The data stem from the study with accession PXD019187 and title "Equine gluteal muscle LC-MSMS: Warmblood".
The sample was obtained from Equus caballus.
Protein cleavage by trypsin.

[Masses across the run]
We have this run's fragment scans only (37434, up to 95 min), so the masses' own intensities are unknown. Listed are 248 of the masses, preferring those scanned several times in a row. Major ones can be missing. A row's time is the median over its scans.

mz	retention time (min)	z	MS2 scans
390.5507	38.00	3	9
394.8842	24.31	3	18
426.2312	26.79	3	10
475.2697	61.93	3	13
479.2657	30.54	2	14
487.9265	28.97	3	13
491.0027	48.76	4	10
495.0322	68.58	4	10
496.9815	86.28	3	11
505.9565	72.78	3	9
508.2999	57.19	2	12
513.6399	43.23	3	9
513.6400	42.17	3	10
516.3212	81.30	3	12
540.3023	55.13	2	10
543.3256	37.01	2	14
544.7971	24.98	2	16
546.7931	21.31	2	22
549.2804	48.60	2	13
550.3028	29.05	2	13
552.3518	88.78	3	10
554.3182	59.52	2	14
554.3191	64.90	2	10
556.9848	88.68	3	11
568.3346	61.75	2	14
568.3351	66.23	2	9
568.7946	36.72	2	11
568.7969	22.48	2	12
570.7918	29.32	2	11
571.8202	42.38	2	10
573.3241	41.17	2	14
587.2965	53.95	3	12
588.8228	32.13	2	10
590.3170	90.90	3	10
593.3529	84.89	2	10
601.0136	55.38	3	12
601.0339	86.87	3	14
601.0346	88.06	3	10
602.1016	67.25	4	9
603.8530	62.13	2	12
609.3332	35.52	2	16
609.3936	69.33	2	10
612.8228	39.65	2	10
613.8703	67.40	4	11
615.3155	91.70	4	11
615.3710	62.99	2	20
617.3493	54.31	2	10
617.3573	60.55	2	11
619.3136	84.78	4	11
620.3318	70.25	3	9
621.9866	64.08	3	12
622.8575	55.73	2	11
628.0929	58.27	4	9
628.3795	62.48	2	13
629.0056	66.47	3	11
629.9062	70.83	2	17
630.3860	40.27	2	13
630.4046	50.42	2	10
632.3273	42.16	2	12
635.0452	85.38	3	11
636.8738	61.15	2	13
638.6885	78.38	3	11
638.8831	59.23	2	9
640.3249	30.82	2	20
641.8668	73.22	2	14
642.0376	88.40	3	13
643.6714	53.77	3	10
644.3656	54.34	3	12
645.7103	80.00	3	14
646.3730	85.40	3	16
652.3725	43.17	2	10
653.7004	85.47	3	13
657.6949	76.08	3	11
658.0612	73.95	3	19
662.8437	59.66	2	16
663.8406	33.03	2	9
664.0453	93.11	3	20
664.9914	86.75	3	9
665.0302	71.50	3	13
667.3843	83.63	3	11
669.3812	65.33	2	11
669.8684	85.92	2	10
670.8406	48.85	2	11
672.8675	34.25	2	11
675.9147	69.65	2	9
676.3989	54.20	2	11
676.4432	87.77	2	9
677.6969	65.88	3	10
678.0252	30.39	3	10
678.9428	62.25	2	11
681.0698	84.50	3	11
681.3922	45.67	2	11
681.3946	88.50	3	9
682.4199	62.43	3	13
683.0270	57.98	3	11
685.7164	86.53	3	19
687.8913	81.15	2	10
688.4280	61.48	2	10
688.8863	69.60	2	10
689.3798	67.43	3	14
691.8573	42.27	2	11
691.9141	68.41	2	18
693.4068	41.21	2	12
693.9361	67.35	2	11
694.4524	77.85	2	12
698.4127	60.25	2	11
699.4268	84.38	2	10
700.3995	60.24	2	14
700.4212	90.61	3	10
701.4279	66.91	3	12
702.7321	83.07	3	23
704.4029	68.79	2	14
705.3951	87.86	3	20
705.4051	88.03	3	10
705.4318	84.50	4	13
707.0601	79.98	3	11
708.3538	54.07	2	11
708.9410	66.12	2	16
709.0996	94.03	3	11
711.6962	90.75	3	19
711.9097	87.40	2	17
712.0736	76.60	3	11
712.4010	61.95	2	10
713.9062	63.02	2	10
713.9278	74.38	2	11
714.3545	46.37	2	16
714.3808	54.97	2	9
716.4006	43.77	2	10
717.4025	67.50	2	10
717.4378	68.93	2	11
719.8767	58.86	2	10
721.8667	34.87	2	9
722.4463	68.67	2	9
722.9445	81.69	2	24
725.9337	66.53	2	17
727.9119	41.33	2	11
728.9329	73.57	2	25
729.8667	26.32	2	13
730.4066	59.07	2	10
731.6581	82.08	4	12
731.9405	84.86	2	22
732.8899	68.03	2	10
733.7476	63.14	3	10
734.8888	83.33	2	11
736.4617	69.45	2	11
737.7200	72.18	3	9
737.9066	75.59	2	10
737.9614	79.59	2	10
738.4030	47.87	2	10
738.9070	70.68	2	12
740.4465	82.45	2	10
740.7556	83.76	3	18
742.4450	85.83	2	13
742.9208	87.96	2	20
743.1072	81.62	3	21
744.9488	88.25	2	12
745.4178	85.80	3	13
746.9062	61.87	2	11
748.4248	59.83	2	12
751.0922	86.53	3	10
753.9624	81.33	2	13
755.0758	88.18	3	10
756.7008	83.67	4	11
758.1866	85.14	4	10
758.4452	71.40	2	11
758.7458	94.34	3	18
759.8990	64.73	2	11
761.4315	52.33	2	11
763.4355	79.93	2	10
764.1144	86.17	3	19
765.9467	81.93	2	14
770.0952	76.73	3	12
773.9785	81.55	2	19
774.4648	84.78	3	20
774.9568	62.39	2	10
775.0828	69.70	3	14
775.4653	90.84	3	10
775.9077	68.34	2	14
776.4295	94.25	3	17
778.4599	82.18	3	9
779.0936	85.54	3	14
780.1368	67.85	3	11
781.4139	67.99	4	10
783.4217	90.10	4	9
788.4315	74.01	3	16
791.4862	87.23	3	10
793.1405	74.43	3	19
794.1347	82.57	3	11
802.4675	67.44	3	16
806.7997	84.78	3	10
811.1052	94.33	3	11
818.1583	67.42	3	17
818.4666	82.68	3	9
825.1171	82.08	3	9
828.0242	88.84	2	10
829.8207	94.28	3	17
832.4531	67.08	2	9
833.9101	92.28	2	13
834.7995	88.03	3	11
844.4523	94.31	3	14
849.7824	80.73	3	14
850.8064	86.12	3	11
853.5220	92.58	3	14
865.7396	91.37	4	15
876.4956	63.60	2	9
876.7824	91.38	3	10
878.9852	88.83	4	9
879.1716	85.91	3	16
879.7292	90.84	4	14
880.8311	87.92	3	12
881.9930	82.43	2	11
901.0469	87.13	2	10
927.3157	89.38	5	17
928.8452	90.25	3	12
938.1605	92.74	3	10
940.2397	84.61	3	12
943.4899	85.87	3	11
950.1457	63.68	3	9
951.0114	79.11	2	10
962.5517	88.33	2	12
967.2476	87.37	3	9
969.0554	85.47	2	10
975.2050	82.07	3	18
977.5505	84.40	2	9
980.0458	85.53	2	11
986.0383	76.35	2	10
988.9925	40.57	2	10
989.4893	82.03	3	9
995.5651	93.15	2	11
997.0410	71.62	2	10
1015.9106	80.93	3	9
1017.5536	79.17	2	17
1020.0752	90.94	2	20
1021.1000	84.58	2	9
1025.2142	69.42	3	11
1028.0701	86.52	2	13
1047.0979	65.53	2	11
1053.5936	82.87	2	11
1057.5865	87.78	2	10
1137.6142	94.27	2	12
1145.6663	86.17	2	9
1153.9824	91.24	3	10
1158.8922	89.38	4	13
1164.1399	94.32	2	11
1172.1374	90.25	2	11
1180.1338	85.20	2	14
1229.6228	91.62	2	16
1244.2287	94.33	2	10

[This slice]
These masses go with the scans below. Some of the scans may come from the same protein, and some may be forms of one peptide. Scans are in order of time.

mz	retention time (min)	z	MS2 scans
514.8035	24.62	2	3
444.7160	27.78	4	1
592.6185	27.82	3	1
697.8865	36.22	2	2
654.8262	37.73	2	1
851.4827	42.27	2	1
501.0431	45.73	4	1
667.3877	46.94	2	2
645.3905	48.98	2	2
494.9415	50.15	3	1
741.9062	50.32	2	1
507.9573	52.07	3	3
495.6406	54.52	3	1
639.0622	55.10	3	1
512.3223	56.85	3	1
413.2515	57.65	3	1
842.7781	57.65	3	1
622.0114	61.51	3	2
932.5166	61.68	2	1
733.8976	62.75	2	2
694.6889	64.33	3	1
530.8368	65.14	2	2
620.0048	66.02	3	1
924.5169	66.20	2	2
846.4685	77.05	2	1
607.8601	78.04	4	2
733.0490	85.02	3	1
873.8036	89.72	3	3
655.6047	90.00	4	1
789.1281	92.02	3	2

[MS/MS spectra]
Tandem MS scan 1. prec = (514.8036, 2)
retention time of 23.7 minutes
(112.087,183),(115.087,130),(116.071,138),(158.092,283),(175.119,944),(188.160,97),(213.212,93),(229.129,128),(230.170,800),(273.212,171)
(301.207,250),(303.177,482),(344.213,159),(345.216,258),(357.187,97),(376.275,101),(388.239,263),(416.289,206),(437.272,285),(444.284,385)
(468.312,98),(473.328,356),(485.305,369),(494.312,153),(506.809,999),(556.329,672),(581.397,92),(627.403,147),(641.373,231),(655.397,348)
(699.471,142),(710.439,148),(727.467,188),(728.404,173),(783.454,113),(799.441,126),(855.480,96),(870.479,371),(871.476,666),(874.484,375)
Top hit: [+229.1629]-ASPAVQAR (almost certain)
Source protein: Xaa-Pro dipeptidase (PEPD, A0A9L0RR29)
Explained peaks:
mz,ion
112.087,imm(R-17)
158.092,y1-17
175.119,y1
229.129,y2-17
230.170,whole tag
273.212,a1
301.207,b1
357.187,y3-17
388.239,b2
556.329,b4
627.403,a5
641.373,y6
655.397,b5
728.404,y7
783.454,b6

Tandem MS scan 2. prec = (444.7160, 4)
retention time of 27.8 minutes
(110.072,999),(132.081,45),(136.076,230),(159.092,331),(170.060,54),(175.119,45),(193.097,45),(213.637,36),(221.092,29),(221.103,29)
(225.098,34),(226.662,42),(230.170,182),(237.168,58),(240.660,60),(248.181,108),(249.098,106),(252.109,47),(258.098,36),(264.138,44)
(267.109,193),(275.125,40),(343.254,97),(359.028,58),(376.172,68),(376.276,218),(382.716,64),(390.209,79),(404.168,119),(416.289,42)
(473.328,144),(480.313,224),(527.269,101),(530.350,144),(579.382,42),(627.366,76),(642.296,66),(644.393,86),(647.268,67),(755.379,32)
Top hit: [+42.0106]-SHHWGYGQHNGPK[+229.1629] (almost certain)
Source protein: Carbonic anhydrase (CA2, A0A3Q2HMG5)
Explained peaks:
mz,ion
110.072,imm(H)
136.076,imm(Y)
159.092,imm(W)
193.097,internal-GY-28
221.092,internal-GY
230.170,whole tag
237.168,y2(2+)
249.098,b2-18
252.109,internal-HN
267.109,b2
275.125,internal-HH
376.172,a3
376.276,y1
382.716,y5-17(2+)
404.168,b3
473.328,y2
530.350,y3
627.366,y4-17
644.393,y4
647.268,b5
755.379,y11(2+)

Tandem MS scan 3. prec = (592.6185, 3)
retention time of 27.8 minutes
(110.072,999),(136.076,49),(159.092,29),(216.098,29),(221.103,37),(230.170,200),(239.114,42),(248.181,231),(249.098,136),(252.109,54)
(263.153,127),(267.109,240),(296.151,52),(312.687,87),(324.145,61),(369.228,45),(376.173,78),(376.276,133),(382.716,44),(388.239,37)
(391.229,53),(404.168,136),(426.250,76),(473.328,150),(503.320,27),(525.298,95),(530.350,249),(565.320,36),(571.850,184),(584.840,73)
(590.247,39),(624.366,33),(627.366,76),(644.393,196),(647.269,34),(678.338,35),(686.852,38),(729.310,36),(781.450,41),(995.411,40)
The same neutral mass as scan 2, at another charge and at about the same time. The peaks in common include scan 2's b2, b3, b5, y1, y2, y3 and y4.
Top hit: [+42.0106]-SHHWGYGQHNGPK[+229.1629] (almost certain)
Source protein: Carbonic anhydrase (CA2, A0A3Q2HMG5)
Explained peaks:
mz,ion
110.072,imm(H)
136.076,imm(Y)
159.092,imm(W)
230.170,whole tag
239.114,a2
249.098,b2-18
252.109,internal-HN
267.109,b2
296.151,internal-HW-28
324.145,internal-HW
376.173,a3
376.276,y1
382.716,y5-17(2+)
391.229,y5(2+)
404.168,b3
473.328,y2
530.350,y3
590.247,b4
627.366,y4-17
644.393,y4
647.269,b5
678.338,y10-17(2+)
686.852,y10(2+)
781.450,y5
995.411,b8

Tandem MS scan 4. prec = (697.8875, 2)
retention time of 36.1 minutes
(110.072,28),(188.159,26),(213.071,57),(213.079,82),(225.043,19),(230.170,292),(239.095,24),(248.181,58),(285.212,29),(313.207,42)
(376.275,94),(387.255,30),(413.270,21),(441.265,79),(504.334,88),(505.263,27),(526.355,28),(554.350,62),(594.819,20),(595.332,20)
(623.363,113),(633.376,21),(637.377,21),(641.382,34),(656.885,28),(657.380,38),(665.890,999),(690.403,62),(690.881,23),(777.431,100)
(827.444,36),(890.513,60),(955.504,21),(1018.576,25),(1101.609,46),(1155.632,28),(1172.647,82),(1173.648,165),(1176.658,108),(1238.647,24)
Top hit: [+229.1629]-M[+15.9949]QLSGEGAK[+229.1629] (highly likely)
Source protein: Mitochondrial 2-oxoglutarate/malate carrier protein (SLC25A11, A0A9L0RFG6)
Explained peaks:
mz,ion
230.170,whole tag
376.275,y1
441.265,b2-64
504.334,y3
505.263,b2
554.350,b3-64
633.376,y4
641.382,b4-64
665.890,precursor-64(2+)
690.403,y5
777.431,y6
827.444,b6-64
890.513,y7
955.504,b8-64
1018.576,y8

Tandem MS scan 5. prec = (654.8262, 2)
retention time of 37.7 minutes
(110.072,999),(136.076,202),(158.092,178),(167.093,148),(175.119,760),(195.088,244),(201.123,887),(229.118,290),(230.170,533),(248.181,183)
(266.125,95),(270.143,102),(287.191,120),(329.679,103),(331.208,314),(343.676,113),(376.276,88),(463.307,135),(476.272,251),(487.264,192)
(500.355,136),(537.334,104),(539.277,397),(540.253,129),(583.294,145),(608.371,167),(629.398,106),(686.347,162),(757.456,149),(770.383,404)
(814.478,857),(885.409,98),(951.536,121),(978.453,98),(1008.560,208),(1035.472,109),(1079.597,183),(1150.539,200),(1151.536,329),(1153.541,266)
Top hit: [+229.1629]-GHDFYEGVR (almost certain)
Source protein: 3-hydroxyisobutyryl-CoA hydrolase (HIBCH, F7CEN7)
Explained peaks:
mz,ion
110.072,imm(H)
136.076,imm(Y)
158.092,y1-17
175.119,y1
230.170,whole tag
287.191,b1
331.208,y3
343.676,b4(2+)
539.277,b3
686.347,b4
770.383,y6
885.409,y7
978.453,b6
1035.472,b7

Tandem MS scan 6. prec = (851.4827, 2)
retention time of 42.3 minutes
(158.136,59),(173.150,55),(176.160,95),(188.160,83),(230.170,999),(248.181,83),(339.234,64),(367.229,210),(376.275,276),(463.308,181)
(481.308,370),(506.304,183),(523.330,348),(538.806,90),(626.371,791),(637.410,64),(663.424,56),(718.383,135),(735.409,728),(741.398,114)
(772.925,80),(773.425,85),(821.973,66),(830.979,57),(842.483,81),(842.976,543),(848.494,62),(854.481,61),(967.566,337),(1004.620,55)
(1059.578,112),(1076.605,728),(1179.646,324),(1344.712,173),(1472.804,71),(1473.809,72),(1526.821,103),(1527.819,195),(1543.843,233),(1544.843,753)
Top hit: [+229.1629]-HRPDLIDYSK[+229.1629] (almost certain)
Source protein: F-actin cross-linking protein (ACTN2, F6R1M6)
Explained peaks:
mz,ion
230.170,whole tag
339.234,a1
367.229,b1
376.275,y1
463.308,y2
506.304,b2-17
523.330,b2
538.806,b7(2+)
626.371,y3
718.383,b4-17
735.409,b4
741.398,y4
842.483,precursor-18(2+)
842.976,precursor-17(2+)
848.494,b5
854.481,y5
967.566,y6
1059.578,b7-17
1076.605,b7
1179.646,y8

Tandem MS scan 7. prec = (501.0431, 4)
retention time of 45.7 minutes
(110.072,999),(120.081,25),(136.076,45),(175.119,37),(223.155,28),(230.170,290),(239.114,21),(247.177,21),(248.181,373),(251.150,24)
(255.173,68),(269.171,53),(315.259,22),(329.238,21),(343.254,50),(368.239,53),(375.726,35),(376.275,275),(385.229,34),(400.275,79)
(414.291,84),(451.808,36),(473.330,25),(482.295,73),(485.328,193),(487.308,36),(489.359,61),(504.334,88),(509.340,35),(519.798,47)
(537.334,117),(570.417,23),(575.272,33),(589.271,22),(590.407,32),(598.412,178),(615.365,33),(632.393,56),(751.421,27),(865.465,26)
Top hit: [+229.1629]-IAAIHIDPATHQQK[+229.1629] (almost certain)
Source protein: Fatty acid synthase (FASN, F7DDN1)
Explained peaks:
mz,ion
110.072,imm(H)
223.155,internal-IH-28
230.170,whole tag
239.114,internal-TH
251.150,internal-IH
315.259,a1
343.254,b1
368.239,b5(2+)
376.275,y1
385.229,y4(2+)
414.291,b2
482.295,b7(2+)
485.328,b3
487.308,y2-17
504.334,y2
519.798,y7(2+)
570.417,a4
598.412,b4
615.365,y3-17
632.393,y3

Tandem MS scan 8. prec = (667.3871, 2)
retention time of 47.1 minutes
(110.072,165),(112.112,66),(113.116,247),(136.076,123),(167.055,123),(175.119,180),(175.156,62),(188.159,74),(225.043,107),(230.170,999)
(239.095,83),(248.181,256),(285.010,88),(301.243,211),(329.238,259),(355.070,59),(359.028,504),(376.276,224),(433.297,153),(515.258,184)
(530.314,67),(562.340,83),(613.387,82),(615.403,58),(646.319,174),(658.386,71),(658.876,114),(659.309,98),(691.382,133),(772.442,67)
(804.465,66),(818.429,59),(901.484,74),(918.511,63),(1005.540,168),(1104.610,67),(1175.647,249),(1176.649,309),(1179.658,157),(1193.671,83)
Top hit: [+229.1629]-VSNLEEGK[+229.1629] (highly likely)
Source protein: Titin (TTN, A0A5F5PKC5)
Explained peaks:
mz,ion
230.170,whole tag
301.243,a1
329.238,b1
376.276,y1
433.297,y2
530.314,b3
562.340,y3
658.386,precursor-18(2+)
658.876,precursor-17(2+)
691.382,y4
772.442,b5
804.465,y5
901.484,b6
918.511,y6
1005.540,y7

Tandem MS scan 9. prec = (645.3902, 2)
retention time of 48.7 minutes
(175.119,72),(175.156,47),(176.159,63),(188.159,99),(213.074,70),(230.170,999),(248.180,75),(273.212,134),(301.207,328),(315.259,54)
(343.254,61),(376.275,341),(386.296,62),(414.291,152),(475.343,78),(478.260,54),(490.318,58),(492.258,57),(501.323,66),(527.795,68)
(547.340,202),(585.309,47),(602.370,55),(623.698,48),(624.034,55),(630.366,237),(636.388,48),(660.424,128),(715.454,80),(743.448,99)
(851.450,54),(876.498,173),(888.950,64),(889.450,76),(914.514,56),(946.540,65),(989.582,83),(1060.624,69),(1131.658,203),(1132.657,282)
Top hit: [+229.1629]-AISEIGNK[+229.1629] (almost certain)
Source protein: 3-hydroxyisobutyryl-CoA hydrolase (HIBCH, F7CEN7)
Explained peaks:
mz,ion
230.170,whole tag
273.212,a1
301.207,b1
376.275,y1
386.296,a2
414.291,b2
490.318,y2
501.323,b3
547.340,y3
602.370,a4
630.366,b4
636.388,precursor-18(2+)
660.424,y4
715.454,a5
743.448,b5
876.498,y6
914.514,b7
989.582,y7

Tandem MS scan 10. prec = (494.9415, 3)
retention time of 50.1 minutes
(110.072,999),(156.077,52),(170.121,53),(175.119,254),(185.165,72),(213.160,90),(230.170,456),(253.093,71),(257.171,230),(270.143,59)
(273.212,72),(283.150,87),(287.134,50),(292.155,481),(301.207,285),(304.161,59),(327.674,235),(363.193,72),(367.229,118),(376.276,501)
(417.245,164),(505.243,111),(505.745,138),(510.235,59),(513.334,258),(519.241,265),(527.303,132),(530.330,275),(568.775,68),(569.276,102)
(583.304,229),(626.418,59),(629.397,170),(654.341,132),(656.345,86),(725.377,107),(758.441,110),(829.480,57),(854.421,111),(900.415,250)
Top hit: [+229.1629]-HTDAAEVLLER (almost certain)
Source protein: 3-hydroxyisobutyryl-CoA hydrolase (HIBCH, F7CEN7)
Explained peaks:
mz,ion
110.072,imm(H)
175.119,y1
185.165,internal-VL-28
213.160,internal-VL
230.170,whole tag
283.150,b3-18(2+)
287.134,y2-17
292.155,b3(2+)
304.161,y2
327.674,b4(2+)
363.193,b5(2+)
367.229,b1
417.245,y3
530.330,y4
583.304,b3
629.397,y5
654.341,b4
725.377,b5
758.441,y6
829.480,y7
854.421,b6

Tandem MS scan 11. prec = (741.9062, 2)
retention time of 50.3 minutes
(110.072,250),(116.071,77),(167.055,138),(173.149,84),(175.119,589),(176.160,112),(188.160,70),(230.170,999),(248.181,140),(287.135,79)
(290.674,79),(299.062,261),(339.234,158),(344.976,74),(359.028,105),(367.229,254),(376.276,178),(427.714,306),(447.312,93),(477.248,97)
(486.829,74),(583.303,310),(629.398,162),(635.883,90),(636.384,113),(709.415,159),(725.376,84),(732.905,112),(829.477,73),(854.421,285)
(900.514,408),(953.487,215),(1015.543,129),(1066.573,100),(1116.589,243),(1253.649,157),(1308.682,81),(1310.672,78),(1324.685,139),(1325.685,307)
Same neutral mass as scan 10, at another charge and at about the same time. Shared peaks include that scan's b1, b3, b5, b6, y1, y5 and y7.
Top hit: [+229.1629]-HTDAAEVLLER (almost certain)
Source protein: 3-hydroxyisobutyryl-CoA hydrolase (HIBCH, F7CEN7)
Explained peaks:
mz,ion
110.072,imm(H)
175.119,y1
230.170,whole tag
287.135,y2-17
339.234,a1
367.229,b1
427.714,b6(2+)
477.248,b7(2+)
583.303,b3
629.398,y5
725.376,b5
732.905,precursor-18(2+)
829.477,y7
854.421,b6
900.514,y8
953.487,b7
1015.543,y9
1066.573,b8
1116.589,y10

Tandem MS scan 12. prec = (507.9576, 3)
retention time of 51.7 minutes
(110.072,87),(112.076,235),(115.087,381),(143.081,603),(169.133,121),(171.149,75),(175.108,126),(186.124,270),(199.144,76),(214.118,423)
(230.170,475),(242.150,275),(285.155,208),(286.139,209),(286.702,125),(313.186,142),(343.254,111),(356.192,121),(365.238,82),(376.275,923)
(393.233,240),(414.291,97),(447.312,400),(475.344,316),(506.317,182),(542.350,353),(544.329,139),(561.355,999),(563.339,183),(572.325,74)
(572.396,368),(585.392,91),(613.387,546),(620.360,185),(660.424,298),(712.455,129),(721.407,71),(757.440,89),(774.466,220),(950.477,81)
Top hit: [+229.1629]-YLGGTNDPVK[+229.1629] (about even); alternatively [+229.1629]-YLGGTDNPVK[+229.1629] (less likely)
The evidence is split between these peptides.
Source protein: Carboxylic ester hydrolase (LOC100051065, A0A3Q2LAR7), if the peptide is right
Explained peaks under the best match:
mz,ion
230.170,whole tag
286.702,y3(2+)
365.238,a1
376.275,y1
393.233,b1
475.344,y2
506.317,b2
563.339,b3
572.396,y3
620.360,b4
721.407,b5
950.477,b7

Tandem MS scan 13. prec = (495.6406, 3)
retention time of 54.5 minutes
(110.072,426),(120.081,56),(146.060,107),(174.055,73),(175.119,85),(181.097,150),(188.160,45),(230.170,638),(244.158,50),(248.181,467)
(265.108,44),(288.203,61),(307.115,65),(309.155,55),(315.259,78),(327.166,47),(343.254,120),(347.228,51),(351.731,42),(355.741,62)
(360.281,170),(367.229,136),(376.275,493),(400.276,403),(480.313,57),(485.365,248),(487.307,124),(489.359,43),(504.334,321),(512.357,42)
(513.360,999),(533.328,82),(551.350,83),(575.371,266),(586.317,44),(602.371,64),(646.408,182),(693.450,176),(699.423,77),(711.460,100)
Top hit: [+229.1629]-IGIPTQAAQK[+229.1629] (almost certain)
Source protein: Carboxylic ester hydrolase (LOC100050685, A0A9L0SFT5)
Explained peaks:
mz,ion
230.170,whole tag
244.158,y2-17(2+)
309.155,internal-PTQ-18
315.259,a1
327.166,internal-PTQ
343.254,b1
376.275,y1
400.276,b2
485.365,a3
487.307,y2-17
504.334,y2
513.360,b3
575.371,y3
646.408,y4
693.450,b5-18
711.460,b5

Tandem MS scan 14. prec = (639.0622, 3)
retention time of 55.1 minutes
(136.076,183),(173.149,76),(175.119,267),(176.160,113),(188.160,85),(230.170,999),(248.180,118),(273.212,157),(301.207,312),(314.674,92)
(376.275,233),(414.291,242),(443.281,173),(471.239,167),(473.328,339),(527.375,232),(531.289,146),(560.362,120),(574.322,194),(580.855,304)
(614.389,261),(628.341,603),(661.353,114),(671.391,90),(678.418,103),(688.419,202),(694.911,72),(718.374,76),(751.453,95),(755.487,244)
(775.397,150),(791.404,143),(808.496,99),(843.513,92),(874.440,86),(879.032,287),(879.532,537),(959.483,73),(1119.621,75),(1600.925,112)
Top hit: [+229.1629]-ALLIDK[+229.1629]DQSPK[+229.1629] (almost certain)
Source protein: 3-hydroxyisobutyryl-CoA hydrolase (HIBCH, F7CEN7)
Explained peaks:
mz,ion
230.170,whole tag
273.212,a1
301.207,b1
376.275,y1
414.291,b2
473.328,y2
527.375,b3
560.362,y3
580.855,y6(2+)
614.389,b7(2+)
671.391,y4-17
678.418,b8(2+)
688.419,y4
694.911,y8(2+)
751.453,y9(2+)
755.487,b5

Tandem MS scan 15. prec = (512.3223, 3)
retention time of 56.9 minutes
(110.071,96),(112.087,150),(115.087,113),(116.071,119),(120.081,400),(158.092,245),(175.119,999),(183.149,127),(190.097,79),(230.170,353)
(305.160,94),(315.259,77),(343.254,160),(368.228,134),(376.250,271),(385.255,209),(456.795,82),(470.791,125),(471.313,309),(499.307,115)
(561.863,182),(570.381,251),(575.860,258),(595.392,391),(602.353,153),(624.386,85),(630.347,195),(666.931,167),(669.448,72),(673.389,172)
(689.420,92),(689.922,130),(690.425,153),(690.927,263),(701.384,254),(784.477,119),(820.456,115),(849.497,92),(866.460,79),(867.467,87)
Top hit: [+229.1629]-LQVVDRPLPIR (almost certain)
Source protein: Fatty acid synthase (FASN, F7DDN1)
Explained peaks:
mz,ion
112.087,imm(R-17)
158.092,y1-17
175.119,y1
230.170,whole tag
315.259,a1
343.254,b1
368.228,y3-17
376.250,y6(2+)
385.255,y3
470.791,b6(2+)
471.313,b2
570.381,b3
575.860,b8(2+)
595.392,y5
624.386,b9(2+)
669.448,b4
784.477,b5
849.497,y7-17

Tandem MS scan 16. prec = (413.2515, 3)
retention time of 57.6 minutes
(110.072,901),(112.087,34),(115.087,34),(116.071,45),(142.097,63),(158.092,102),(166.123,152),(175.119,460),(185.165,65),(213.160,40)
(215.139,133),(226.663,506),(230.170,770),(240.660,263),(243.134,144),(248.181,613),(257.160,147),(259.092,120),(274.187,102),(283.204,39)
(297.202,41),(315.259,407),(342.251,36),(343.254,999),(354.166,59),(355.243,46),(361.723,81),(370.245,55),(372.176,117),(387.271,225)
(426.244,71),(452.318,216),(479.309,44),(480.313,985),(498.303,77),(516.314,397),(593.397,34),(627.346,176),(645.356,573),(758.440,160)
Top hit: [+229.1629]-IHLEELVR (almost certain)
Source protein: Xaa-Pro dipeptidase (PEPD, A0A9L0RR29)
Explained peaks:
mz,ion
110.072,imm(H)
112.087,imm(R-17)
158.092,y1-17
175.119,y1
185.165,internal-LV-28
213.160,internal-LV
215.139,internal-LE-28
230.170,whole tag
240.660,b2(2+)
243.134,internal-LE
257.160,y2-17
259.092,internal-EE
274.187,y2
297.202,b3(2+)
315.259,a1
343.254,b1
354.166,internal-LEE-18
361.723,b4(2+)
370.245,y3-17
372.176,internal-LEE
387.271,y3
426.244,b5(2+)
452.318,a2
480.313,b2
498.303,y4-18
516.314,y4
593.397,b3
627.346,y5-18
645.356,y5
758.440,y6

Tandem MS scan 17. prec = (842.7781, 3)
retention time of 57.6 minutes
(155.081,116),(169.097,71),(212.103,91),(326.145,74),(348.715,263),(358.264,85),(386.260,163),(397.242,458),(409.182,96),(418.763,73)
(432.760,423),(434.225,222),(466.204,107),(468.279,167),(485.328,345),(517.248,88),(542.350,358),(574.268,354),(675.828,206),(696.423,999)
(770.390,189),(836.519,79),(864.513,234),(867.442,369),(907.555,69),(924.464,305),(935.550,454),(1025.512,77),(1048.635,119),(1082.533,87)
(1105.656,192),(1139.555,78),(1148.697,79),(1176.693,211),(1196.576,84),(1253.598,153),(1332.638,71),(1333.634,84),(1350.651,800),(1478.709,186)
Top hit: [+229.1629]-GVVGPGPAAIGAPGGGGTGPPVGGGGGGGR (almost certain)
Source protein: Oxysterol binding protein (OSBP, F6Y6W9)
Explained peaks:
mz,ion
155.081,internal-GP
169.097,internal-PA
212.103,internal-GPG
326.145,internal-PGGGG
358.264,a2
386.260,b2
434.225,y11(2+)
485.328,b3
517.248,y7
542.350,b4
574.268,y8
675.828,y18(2+)
696.423,b6
770.390,y10
836.519,a8
864.513,b8
867.442,y11
907.555,a9
924.464,y12
935.550,b9
1025.512,y13
1048.635,b10
1082.533,y14
1105.656,b11
1139.555,y15
1148.697,a12
1176.693,b12
1196.576,y16
1253.598,y17
1332.638,y18-18
1333.634,y18-17
1350.651,y18
1478.709,y20

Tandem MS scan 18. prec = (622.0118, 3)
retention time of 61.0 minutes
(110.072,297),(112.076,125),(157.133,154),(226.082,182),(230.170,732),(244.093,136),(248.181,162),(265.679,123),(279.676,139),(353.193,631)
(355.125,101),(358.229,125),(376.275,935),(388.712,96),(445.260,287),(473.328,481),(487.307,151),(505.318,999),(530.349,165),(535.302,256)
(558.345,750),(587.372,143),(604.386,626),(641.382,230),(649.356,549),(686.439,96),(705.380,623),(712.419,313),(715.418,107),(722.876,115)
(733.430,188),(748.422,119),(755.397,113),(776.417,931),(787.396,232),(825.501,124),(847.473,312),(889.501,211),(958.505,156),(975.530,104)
Top hit: [+229.1629]-QSIM[+15.9949]AIQNEVEK[+229.1629] (almost certain)
Source protein: F-actin cross-linking protein (ACTN2, F6R1M6)
Explained peaks:
mz,ion
226.082,internal-NE-18
230.170,whole tag
244.093,internal-NE
358.229,b1
376.275,y1
445.260,b2
487.307,y2-18
505.318,y2
530.349,a3
558.345,b3
604.386,y3
641.382,b4-64
705.380,b4
712.419,b5-64
715.418,y4-18
733.430,y4
748.422,a5
776.417,b5
825.501,b6-64
847.473,y5
889.501,b6
958.505,y6-17
975.530,y6

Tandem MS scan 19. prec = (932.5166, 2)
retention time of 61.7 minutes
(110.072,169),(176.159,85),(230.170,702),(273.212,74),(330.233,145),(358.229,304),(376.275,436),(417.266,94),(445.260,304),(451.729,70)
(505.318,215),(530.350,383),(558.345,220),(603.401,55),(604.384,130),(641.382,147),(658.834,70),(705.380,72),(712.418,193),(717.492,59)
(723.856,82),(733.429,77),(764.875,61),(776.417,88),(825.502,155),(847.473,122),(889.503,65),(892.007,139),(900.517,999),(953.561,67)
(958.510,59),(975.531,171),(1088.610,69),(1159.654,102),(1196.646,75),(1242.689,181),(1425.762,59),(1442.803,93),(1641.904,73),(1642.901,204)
Same neutral mass as scan 18, in a different charge state. The peaks in common include that scan's b5, b6, y1, y2, y3, y4, y5 and y6.
Top hit: [+229.1629]-QSIM[+15.9949]AIQNEVEK[+229.1629] (almost certain)
Source protein: F-actin cross-linking protein (ACTN2, F6R1M6)
Explained peaks:
mz,ion
230.170,whole tag
330.233,a1
358.229,b1
376.275,y1
417.266,a2
445.260,b2
505.318,y2
530.350,a3
558.345,b3
604.384,y3
641.382,b4-64
705.380,b4
712.418,b5-64
733.429,y4
776.417,b5
825.502,b6-64
847.473,y5
889.503,b6
900.517,precursor-64(2+)
953.561,b7-64
958.510,y6-17
975.531,y6
1088.610,y7
1159.654,y8
1196.646,b9-64
1242.689,y9-64
1442.803,y11-64

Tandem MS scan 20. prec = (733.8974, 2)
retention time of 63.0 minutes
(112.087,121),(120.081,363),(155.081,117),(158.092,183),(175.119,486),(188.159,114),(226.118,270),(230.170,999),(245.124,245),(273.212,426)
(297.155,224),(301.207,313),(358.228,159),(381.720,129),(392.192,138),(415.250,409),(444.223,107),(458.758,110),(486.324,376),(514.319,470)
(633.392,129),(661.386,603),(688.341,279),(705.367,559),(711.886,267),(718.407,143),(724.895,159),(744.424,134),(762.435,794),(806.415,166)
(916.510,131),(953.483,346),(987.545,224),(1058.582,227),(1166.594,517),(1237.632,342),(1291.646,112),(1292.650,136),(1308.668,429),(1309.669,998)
Top hit: [+229.1629]-AGGVFTPGAAFSR (almost certain)
Source protein: Saccharopine dehydrogenase-like oxidoreductase (SCCPDH, F6VHF2)
Explained peaks:
mz,ion
112.087,imm(R-17)
120.081,imm(F)
155.081,internal-PG
158.092,y1-17
175.119,y1
226.118,internal-PGA
230.170,whole tag
245.124,y2-17
273.212,a1
297.155,internal-PGAA
301.207,b1
358.228,b2
392.192,y3-17
415.250,b3
444.223,internal-PGAAF
486.324,a4
514.319,b4
633.392,a5
661.386,b5
688.341,y7-17
705.367,y7
724.895,precursor-18(2+)
744.424,b6-18
762.435,b6
806.415,y8
916.510,b8
953.483,y9
987.545,b9
1058.582,b10
1166.594,y12

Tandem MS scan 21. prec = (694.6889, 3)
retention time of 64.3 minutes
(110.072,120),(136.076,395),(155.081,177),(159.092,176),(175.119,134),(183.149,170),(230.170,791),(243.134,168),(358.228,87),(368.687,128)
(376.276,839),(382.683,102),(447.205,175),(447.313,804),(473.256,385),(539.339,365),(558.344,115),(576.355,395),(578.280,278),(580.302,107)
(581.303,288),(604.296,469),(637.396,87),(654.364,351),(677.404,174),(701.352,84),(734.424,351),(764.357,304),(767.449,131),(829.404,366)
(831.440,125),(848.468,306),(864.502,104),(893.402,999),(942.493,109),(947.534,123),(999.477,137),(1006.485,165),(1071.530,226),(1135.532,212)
Top hit: [+229.1629]-M[+15.9949]SGGWELEVNGTEAK[+229.1629] (almost certain)
Source protein: Complement component 1 Q subcomponent-binding protein, mitochondrial (C1QBP, F7AJM6)
Explained peaks:
mz,ion
159.092,imm(W)
230.170,whole tag
243.134,internal-EL
376.276,y1
447.313,y2
558.344,y3-18
576.355,y3
578.280,b4
677.404,y4
734.424,y5
764.357,b5
829.404,b6-64
831.440,y6-17
848.468,y6
893.402,b6
942.493,b7-64
947.534,y7
1006.485,b7
1071.530,b8-64
1135.532,b8

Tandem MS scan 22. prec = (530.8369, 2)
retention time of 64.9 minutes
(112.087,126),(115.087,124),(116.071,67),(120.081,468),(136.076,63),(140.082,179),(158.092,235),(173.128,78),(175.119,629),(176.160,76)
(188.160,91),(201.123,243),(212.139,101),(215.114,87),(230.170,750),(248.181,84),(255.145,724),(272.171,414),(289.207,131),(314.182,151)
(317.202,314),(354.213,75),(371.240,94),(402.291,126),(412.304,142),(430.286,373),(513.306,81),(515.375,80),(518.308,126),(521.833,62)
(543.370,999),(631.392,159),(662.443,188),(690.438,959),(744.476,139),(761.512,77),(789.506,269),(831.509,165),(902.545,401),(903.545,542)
Top hit: [+229.1629]-SILFVPR (almost certain)
Source protein: Xaa-Pro dipeptidase (PEPD, A0A9L0RR29)
Explained peaks:
mz,ion
112.087,imm(R-17)
120.081,imm(F)
158.092,y1-17
175.119,y1
230.170,whole tag
255.145,y2-17
272.171,y2
289.207,a1
317.202,b1
354.213,y3-17
371.240,y3
402.291,a2
430.286,b2
515.375,a3
518.308,y4
521.833,precursor-18(2+)
543.370,b3
631.392,y5
662.443,a4
690.438,b4
744.476,y6
761.512,a5
789.506,b5

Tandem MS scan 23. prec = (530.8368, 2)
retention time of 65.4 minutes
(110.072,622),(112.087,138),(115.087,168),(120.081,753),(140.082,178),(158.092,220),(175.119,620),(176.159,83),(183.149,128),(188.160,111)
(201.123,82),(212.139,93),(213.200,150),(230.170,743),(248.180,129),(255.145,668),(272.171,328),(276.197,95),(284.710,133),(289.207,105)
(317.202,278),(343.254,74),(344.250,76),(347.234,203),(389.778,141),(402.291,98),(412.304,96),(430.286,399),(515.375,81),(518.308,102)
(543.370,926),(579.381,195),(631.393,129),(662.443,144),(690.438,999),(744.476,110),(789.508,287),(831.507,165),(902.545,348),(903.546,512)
The same precursor as scan 22 and at about the same time. The peaks in common include that scan's b3, b4, b5, y1, y2, y4, y5 and y6.
Top hit: [+229.1629]-SILFVPR (almost certain)
Source protein: Xaa-Pro dipeptidase (PEPD, A0A9L0RR29)
Explained peaks:
mz,ion
112.087,imm(R-17)
120.081,imm(F)
158.092,y1-17
175.119,y1
230.170,whole tag
255.145,y2-17
272.171,y2
289.207,a1
317.202,b1
402.291,a2
430.286,b2
515.375,a3
518.308,y4
543.370,b3
631.393,y5
662.443,a4
690.438,b4
744.476,y6
789.508,b5

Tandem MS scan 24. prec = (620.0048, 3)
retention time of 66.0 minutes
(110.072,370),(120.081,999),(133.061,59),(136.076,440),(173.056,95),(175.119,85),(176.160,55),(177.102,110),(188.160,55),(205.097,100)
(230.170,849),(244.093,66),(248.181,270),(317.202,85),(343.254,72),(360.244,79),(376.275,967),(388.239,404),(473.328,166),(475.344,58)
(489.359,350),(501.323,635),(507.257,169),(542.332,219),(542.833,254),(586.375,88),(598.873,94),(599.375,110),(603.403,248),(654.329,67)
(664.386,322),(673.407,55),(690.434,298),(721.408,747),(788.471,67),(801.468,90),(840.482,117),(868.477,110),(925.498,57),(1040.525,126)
Top hit: [+229.1629]-SAIYGFGDQSNLK[+229.1629] (almost certain)
Source protein: Saccharopine dehydrogenase-like oxidoreductase (SCCPDH, F6VHF2)
Explained peaks:
mz,ion
120.081,imm(F)
136.076,imm(Y)
173.056,internal-GD
177.102,internal-GF-28
205.097,internal-GF
230.170,whole tag
244.093,internal-DQ
317.202,b1
360.244,a2
376.275,y1
388.239,b2
473.328,a3
489.359,y2
501.323,b3
586.375,y3-17
603.403,y3
664.386,b4
673.407,y4-17
690.434,y4
721.408,b5
801.468,y5-17
840.482,a6
868.477,b6
925.498,b7
1040.525,b8

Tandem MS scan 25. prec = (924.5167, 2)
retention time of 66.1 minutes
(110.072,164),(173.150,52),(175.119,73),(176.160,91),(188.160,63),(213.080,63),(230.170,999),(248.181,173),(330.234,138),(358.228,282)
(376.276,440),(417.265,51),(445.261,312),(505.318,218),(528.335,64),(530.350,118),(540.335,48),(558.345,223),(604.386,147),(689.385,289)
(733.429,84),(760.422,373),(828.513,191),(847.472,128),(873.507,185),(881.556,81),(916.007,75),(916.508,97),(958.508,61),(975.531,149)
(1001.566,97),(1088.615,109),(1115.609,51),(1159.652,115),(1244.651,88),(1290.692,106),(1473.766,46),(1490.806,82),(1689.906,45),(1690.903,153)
Relative to scan 18, the neutral mass is about 15.99 Da lighter. Shared peaks include that scan's b2, b3, y1, y2, y3, y4, y5 and y6. Shifted by that mass: scan 18's b4 to 689.385, b5 to 760.422, b6 to 873.507.
Top hit: [+229.1629]-QSIMAIQNEVEK[+229.1629] (almost certain)
Source protein: F-actin cross-linking protein (ACTN2, F6R1M6)
Explained peaks:
mz,ion
230.170,whole tag
330.234,a1
358.228,b1
376.276,y1
417.265,a2
445.261,b2
505.318,y2
530.350,a3
540.335,b3-18
558.345,b3
604.386,y3
689.385,b4
733.429,y4
760.422,b5
847.472,y5
873.507,b6
916.007,precursor-17(2+)
916.508,precursor-17(2+) iso1
958.508,y6-17
975.531,y6
1001.566,b7
1088.615,y7
1115.609,b8
1159.652,y8
1244.651,b9
1290.692,y9
1490.806,y11

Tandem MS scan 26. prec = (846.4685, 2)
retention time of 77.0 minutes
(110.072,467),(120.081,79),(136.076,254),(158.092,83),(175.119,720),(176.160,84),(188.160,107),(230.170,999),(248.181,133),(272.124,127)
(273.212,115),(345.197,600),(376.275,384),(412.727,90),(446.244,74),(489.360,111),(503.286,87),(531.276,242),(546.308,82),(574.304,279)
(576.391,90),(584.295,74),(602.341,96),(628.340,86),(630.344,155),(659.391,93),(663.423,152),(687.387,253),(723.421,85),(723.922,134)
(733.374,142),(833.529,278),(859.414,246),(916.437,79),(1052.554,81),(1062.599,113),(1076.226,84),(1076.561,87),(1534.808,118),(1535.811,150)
Top hit: [+229.1629]-DWVNDGLSSLK[+229.1629] (almost certain)
Source protein: Apolipoprotein C-III (APOC3, P0DN28)
Explained peaks:
mz,ion
230.170,whole tag
345.197,b1
376.275,y1
489.360,y2
503.286,a2
531.276,b2
576.391,y3
630.344,b3
663.423,y4
833.529,y6
859.414,b5
916.437,b6
1062.599,y8

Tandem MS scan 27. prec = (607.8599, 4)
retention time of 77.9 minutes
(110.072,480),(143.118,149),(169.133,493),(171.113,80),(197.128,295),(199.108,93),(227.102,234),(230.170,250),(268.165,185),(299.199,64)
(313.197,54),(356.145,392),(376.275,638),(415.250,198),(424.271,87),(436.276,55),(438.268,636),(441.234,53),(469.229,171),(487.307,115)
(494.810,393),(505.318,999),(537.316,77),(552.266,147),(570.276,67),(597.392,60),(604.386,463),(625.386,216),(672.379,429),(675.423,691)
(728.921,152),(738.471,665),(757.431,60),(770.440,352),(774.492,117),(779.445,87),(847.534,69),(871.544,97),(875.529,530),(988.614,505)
Top hit: [+229.1629]-ANPILHIPEELTPVAVEK[+229.1629] (almost certain)
Source protein: Carboxylic ester hydrolase (LOC100050685, A0A9L0SFT5)
Explained peaks:
mz,ion
110.072,imm(H)
143.118,internal-VA-28
169.133,internal-PV-28
171.113,internal-VA
197.128,internal-PV
199.108,internal-TP
227.102,internal-PE
230.170,whole tag
268.165,internal-PVA
356.145,internal-PEE
376.275,y1
415.250,b2
436.276,y6(2+)
438.268,b6(2+)
441.234,internal-ELTP
469.229,internal-IPEE
487.307,y2-18
494.810,b7(2+)
505.318,y2
570.276,internal-PEELT
597.392,a4
604.386,y3
625.386,b4
672.379,b10(2+)
675.423,y4
728.921,b11(2+)
738.471,b5
770.440,b12-18(2+)
774.492,y5
779.445,b12(2+)
847.534,a6
871.544,y6
875.529,b6
988.614,b7

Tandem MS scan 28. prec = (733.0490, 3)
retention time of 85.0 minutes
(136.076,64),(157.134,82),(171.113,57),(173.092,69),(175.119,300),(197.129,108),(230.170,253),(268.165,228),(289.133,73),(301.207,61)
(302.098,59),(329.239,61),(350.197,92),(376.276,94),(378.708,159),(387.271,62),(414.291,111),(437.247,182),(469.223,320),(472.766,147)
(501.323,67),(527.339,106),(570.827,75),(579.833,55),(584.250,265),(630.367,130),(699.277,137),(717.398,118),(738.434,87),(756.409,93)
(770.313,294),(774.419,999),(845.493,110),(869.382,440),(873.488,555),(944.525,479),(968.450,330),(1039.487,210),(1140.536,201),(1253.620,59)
Top hit: [+229.1629]-AISESGVALTAVVADDYMR (almost certain)
Source protein: Carboxylic ester hydrolase (LOC100050685, A0A9L0SFT5)
Explained peaks:
mz,ion
136.076,imm(Y)
171.113,internal-VA
173.092,internal-TA
175.119,y1
230.170,whole tag
289.133,y2-17
301.207,b1
302.098,internal-ADD
414.291,b2
469.223,y3
501.323,b3
584.250,y4
630.367,b4
699.277,y5
717.398,b5
756.409,b6-18
770.313,y6
774.419,b6
845.493,a7
869.382,y7
873.488,b7
944.525,b8
968.450,y8
1039.487,y9
1140.536,y10
1253.620,y11

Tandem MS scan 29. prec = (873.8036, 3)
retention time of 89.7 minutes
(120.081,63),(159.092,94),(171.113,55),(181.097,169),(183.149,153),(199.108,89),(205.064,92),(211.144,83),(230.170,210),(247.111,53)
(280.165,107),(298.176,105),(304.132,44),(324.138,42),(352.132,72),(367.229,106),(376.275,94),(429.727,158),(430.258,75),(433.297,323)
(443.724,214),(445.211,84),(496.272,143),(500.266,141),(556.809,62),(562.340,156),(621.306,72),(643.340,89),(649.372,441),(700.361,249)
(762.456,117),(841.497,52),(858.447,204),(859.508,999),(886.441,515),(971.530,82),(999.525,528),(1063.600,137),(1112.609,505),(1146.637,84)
Top hit: [+229.1629]-HEFGWILPTVM[+15.9949]GFPLSEGK[+229.1629] (almost certain)
Source protein: Carboxylic ester hydrolase (LOC100050685, A0A9L0SFT5)
Explained peaks:
mz,ion
120.081,imm(F)
159.092,imm(W)
171.113,internal-PT-28
181.097,internal-PT-18
183.149,internal-LP-28
199.108,internal-PT
205.064,internal-M[+15.9949]G
211.144,internal-LP
230.170,whole tag
247.111,internal-VM[+15.9949]
280.165,internal-PTV-18
298.176,internal-PTV
304.132,internal-VM[+15.9949]G
352.132,internal-M[+15.9949]GF
367.229,b1
376.275,y1
430.258,y6(2+)
433.297,y2
443.724,b5(2+)
445.211,internal-PTVM[+15.9949]
496.272,b2
500.266,b6(2+)
556.809,b7(2+)
562.340,y3
643.340,b3
649.372,y4
700.361,b4
762.456,y5
841.497,y6-18
858.447,a5
859.508,y6
886.441,b5
971.530,a6
999.525,b6
1063.600,y8
1112.609,b7
1146.637,y9-64

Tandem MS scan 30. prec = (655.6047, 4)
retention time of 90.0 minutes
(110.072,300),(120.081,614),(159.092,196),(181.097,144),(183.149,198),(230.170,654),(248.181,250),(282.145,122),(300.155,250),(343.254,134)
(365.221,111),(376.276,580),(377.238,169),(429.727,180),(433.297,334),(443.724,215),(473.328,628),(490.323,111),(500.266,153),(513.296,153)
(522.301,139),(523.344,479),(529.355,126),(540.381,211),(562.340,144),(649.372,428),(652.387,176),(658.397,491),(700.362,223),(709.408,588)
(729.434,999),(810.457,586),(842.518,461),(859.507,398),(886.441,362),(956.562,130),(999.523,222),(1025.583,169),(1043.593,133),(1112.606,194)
The same neutral mass as scan 29, in a different charge state and at about the same time. Recurring here: that scan's b6, b6(2+), b7, y1, y2, y3, y4 and y6.
Top hit: [+229.1629]-HEFGWILPTVM[+15.9949]GFPLSEGK[+229.1629] (almost certain)
Source protein: Carboxylic ester hydrolase (LOC100050685, A0A9L0SFT5)
Explained peaks:
mz,ion
110.072,imm(H)
120.081,imm(F)
159.092,imm(W)
230.170,whole tag
376.276,y1
433.297,y2
443.724,b5(2+)
500.266,b6(2+)
562.340,y3
649.372,y4
700.362,b4
859.507,y6
886.441,b5
999.523,b6
1112.606,b7
Probably mixed in: [+229.1629]-LSVEALNSLTGEFK[+229.1629] (3+, m/z 656.04): y2 523.344, b3 529.355, y3 652.387, b4 658.397, y4 709.408, b5 729.434, y5 810.457, b6 842.518, b7 956.562, b8 1043.593

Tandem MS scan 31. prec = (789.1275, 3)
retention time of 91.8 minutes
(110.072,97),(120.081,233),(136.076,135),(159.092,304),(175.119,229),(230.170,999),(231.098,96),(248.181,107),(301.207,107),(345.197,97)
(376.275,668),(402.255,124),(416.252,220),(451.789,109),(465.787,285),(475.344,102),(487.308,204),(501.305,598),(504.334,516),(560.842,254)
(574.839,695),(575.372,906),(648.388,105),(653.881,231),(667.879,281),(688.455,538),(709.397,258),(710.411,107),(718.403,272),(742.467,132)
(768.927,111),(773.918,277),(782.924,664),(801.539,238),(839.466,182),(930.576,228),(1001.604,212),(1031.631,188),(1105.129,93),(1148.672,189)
Top hit: [+229.1629]-DK[+229.1629]EVAFWTELLAQK[+229.1629] (almost certain)
Source protein: Carboxylic ester hydrolase (LOC100050685, A0A9L0SFT5)
Explained peaks:
mz,ion
120.081,imm(F)
159.092,imm(W)
230.170,whole tag
231.098,internal-TE
345.197,b1
376.275,y1
416.252,b3(2+)
465.787,b4(2+)
487.308,y2-17
501.305,b5(2+)
504.334,y2
574.839,b6(2+)
575.372,y3
667.879,b7(2+)
688.455,y4
709.397,b8-18(2+)
718.403,b8(2+)
773.918,b9-18(2+)
782.924,b9(2+)
801.539,y5
839.466,b10(2+)
1001.604,b5
1031.631,y7
1148.672,b6

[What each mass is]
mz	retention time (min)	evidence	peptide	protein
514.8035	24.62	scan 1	[+229.1629]-ASPAVQAR	PEPD
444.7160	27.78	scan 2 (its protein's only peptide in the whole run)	[+42.0106]-SHHWGYGQHNGPK[+229.1629]	CA2 (rests on one peptide)
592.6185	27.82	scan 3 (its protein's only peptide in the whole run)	[+42.0106]-SHHWGYGQHNGPK[+229.1629]	CA2 (rests on one peptide)
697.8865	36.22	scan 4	[+229.1629]-M[+15.9949]QLSGEGAK[+229.1629]	SLC25A11
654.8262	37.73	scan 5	[+229.1629]-GHDFYEGVR	HIBCH
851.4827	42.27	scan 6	[+229.1629]-HRPDLIDYSK[+229.1629]	ACTN2
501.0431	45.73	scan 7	[+229.1629]-IAAIHIDPATHQQK[+229.1629]	FASN
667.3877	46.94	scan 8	[+229.1629]-VSNLEEGK[+229.1629]	TTN
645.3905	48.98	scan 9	[+229.1629]-AISEIGNK[+229.1629]	HIBCH
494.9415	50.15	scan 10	[+229.1629]-HTDAAEVLLER	HIBCH
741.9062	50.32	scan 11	[+229.1629]-HTDAAEVLLER	HIBCH
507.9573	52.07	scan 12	[+229.1629]-YLGGTNDPVK[+229.1629] (uncertain)	Carboxylic ester hydrolase (A0A3Q2LAR7), if the peptide is right
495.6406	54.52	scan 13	[+229.1629]-IGIPTQAAQK[+229.1629]	Carboxylic ester hydrolase (A0A9L0SFT5)
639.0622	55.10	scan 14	[+229.1629]-ALLIDK[+229.1629]DQSPK[+229.1629]	HIBCH
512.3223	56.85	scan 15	[+229.1629]-LQVVDRPLPIR	FASN
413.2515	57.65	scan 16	[+229.1629]-IHLEELVR	PEPD
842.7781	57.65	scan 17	[+229.1629]-GVVGPGPAAIGAPGGGGTGPPVGGGGGGGR	OSBP
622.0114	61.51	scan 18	[+229.1629]-QSIM[+15.9949]AIQNEVEK[+229.1629]	ACTN2
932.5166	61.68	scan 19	[+229.1629]-QSIM[+15.9949]AIQNEVEK[+229.1629]	ACTN2
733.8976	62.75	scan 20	[+229.1629]-AGGVFTPGAAFSR	SCCPDH
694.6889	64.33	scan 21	[+229.1629]-M[+15.9949]SGGWELEVNGTEAK[+229.1629]	C1QBP
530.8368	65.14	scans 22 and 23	[+229.1629]-SILFVPR	PEPD
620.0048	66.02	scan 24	[+229.1629]-SAIYGFGDQSNLK[+229.1629]	SCCPDH
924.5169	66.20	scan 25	[+229.1629]-QSIMAIQNEVEK[+229.1629]	ACTN2
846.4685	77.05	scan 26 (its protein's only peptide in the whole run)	[+229.1629]-DWVNDGLSSLK[+229.1629]	APOC3 (rests on one peptide)
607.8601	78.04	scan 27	[+229.1629]-ANPILHIPEELTPVAVEK[+229.1629]	Carboxylic ester hydrolase (A0A9L0SFT5)
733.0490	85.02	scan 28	[+229.1629]-AISESGVALTAVVADDYMR	Carboxylic ester hydrolase (A0A9L0SFT5)
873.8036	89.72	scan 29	[+229.1629]-HEFGWILPTVM[+15.9949]GFPLSEGK[+229.1629]	Carboxylic ester hydrolase (A0A9L0SFT5)
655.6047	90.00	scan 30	[+229.1629]-HEFGWILPTVM[+15.9949]GFPLSEGK[+229.1629]	Carboxylic ester hydrolase (A0A9L0SFT5)
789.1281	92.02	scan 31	[+229.1629]-DK[+229.1629]EVAFWTELLAQK[+229.1629]	Carboxylic ester hydrolase (A0A9L0SFT5)

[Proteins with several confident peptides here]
- Scans 1, 16, 22 and 23: 3 peptides of Xaa-Pro dipeptidase (PEPD, A0A9L0RR29). These scans cover residues 36-43, 93-99 and 336-343 of its 553 residues.
- Scans 5, 9, 10, 11 and 14: 4 peptides of 3-hydroxyisobutyryl-CoA hydrolase (HIBCH, F7CEN7). These scans cover residues 31-41, 101-108 and 351-370 of its 398 residues.
- Scans 6, 18, 19 and 25: 2 peptides of F-actin cross-linking protein (ACTN2, F6R1M6). These scans cover residues 193-202 and 573-584 of its 894 residues.
- Scans 7 and 15: 2 peptides of Fatty acid synthase (FASN, F7DDN1). These scans cover residues 452-462 and 1134-1147 of its 2594 residues.
- Scans 13, 27, 28, 29, 30 and 31: 5 peptides of Carboxylic ester hydrolase (LOC100050685, A0A9L0SFT5). These scans cover residues 244-262, 340-358, 371-388, 515-524 and 527-540 of its 550 residues.
- Scans 20 and 24: 2 peptides of Saccharopine dehydrogenase-like oxidoreductase (SCCPDH, F6VHF2). These scans cover residues 334-346 and 530-542 of its 564 residues.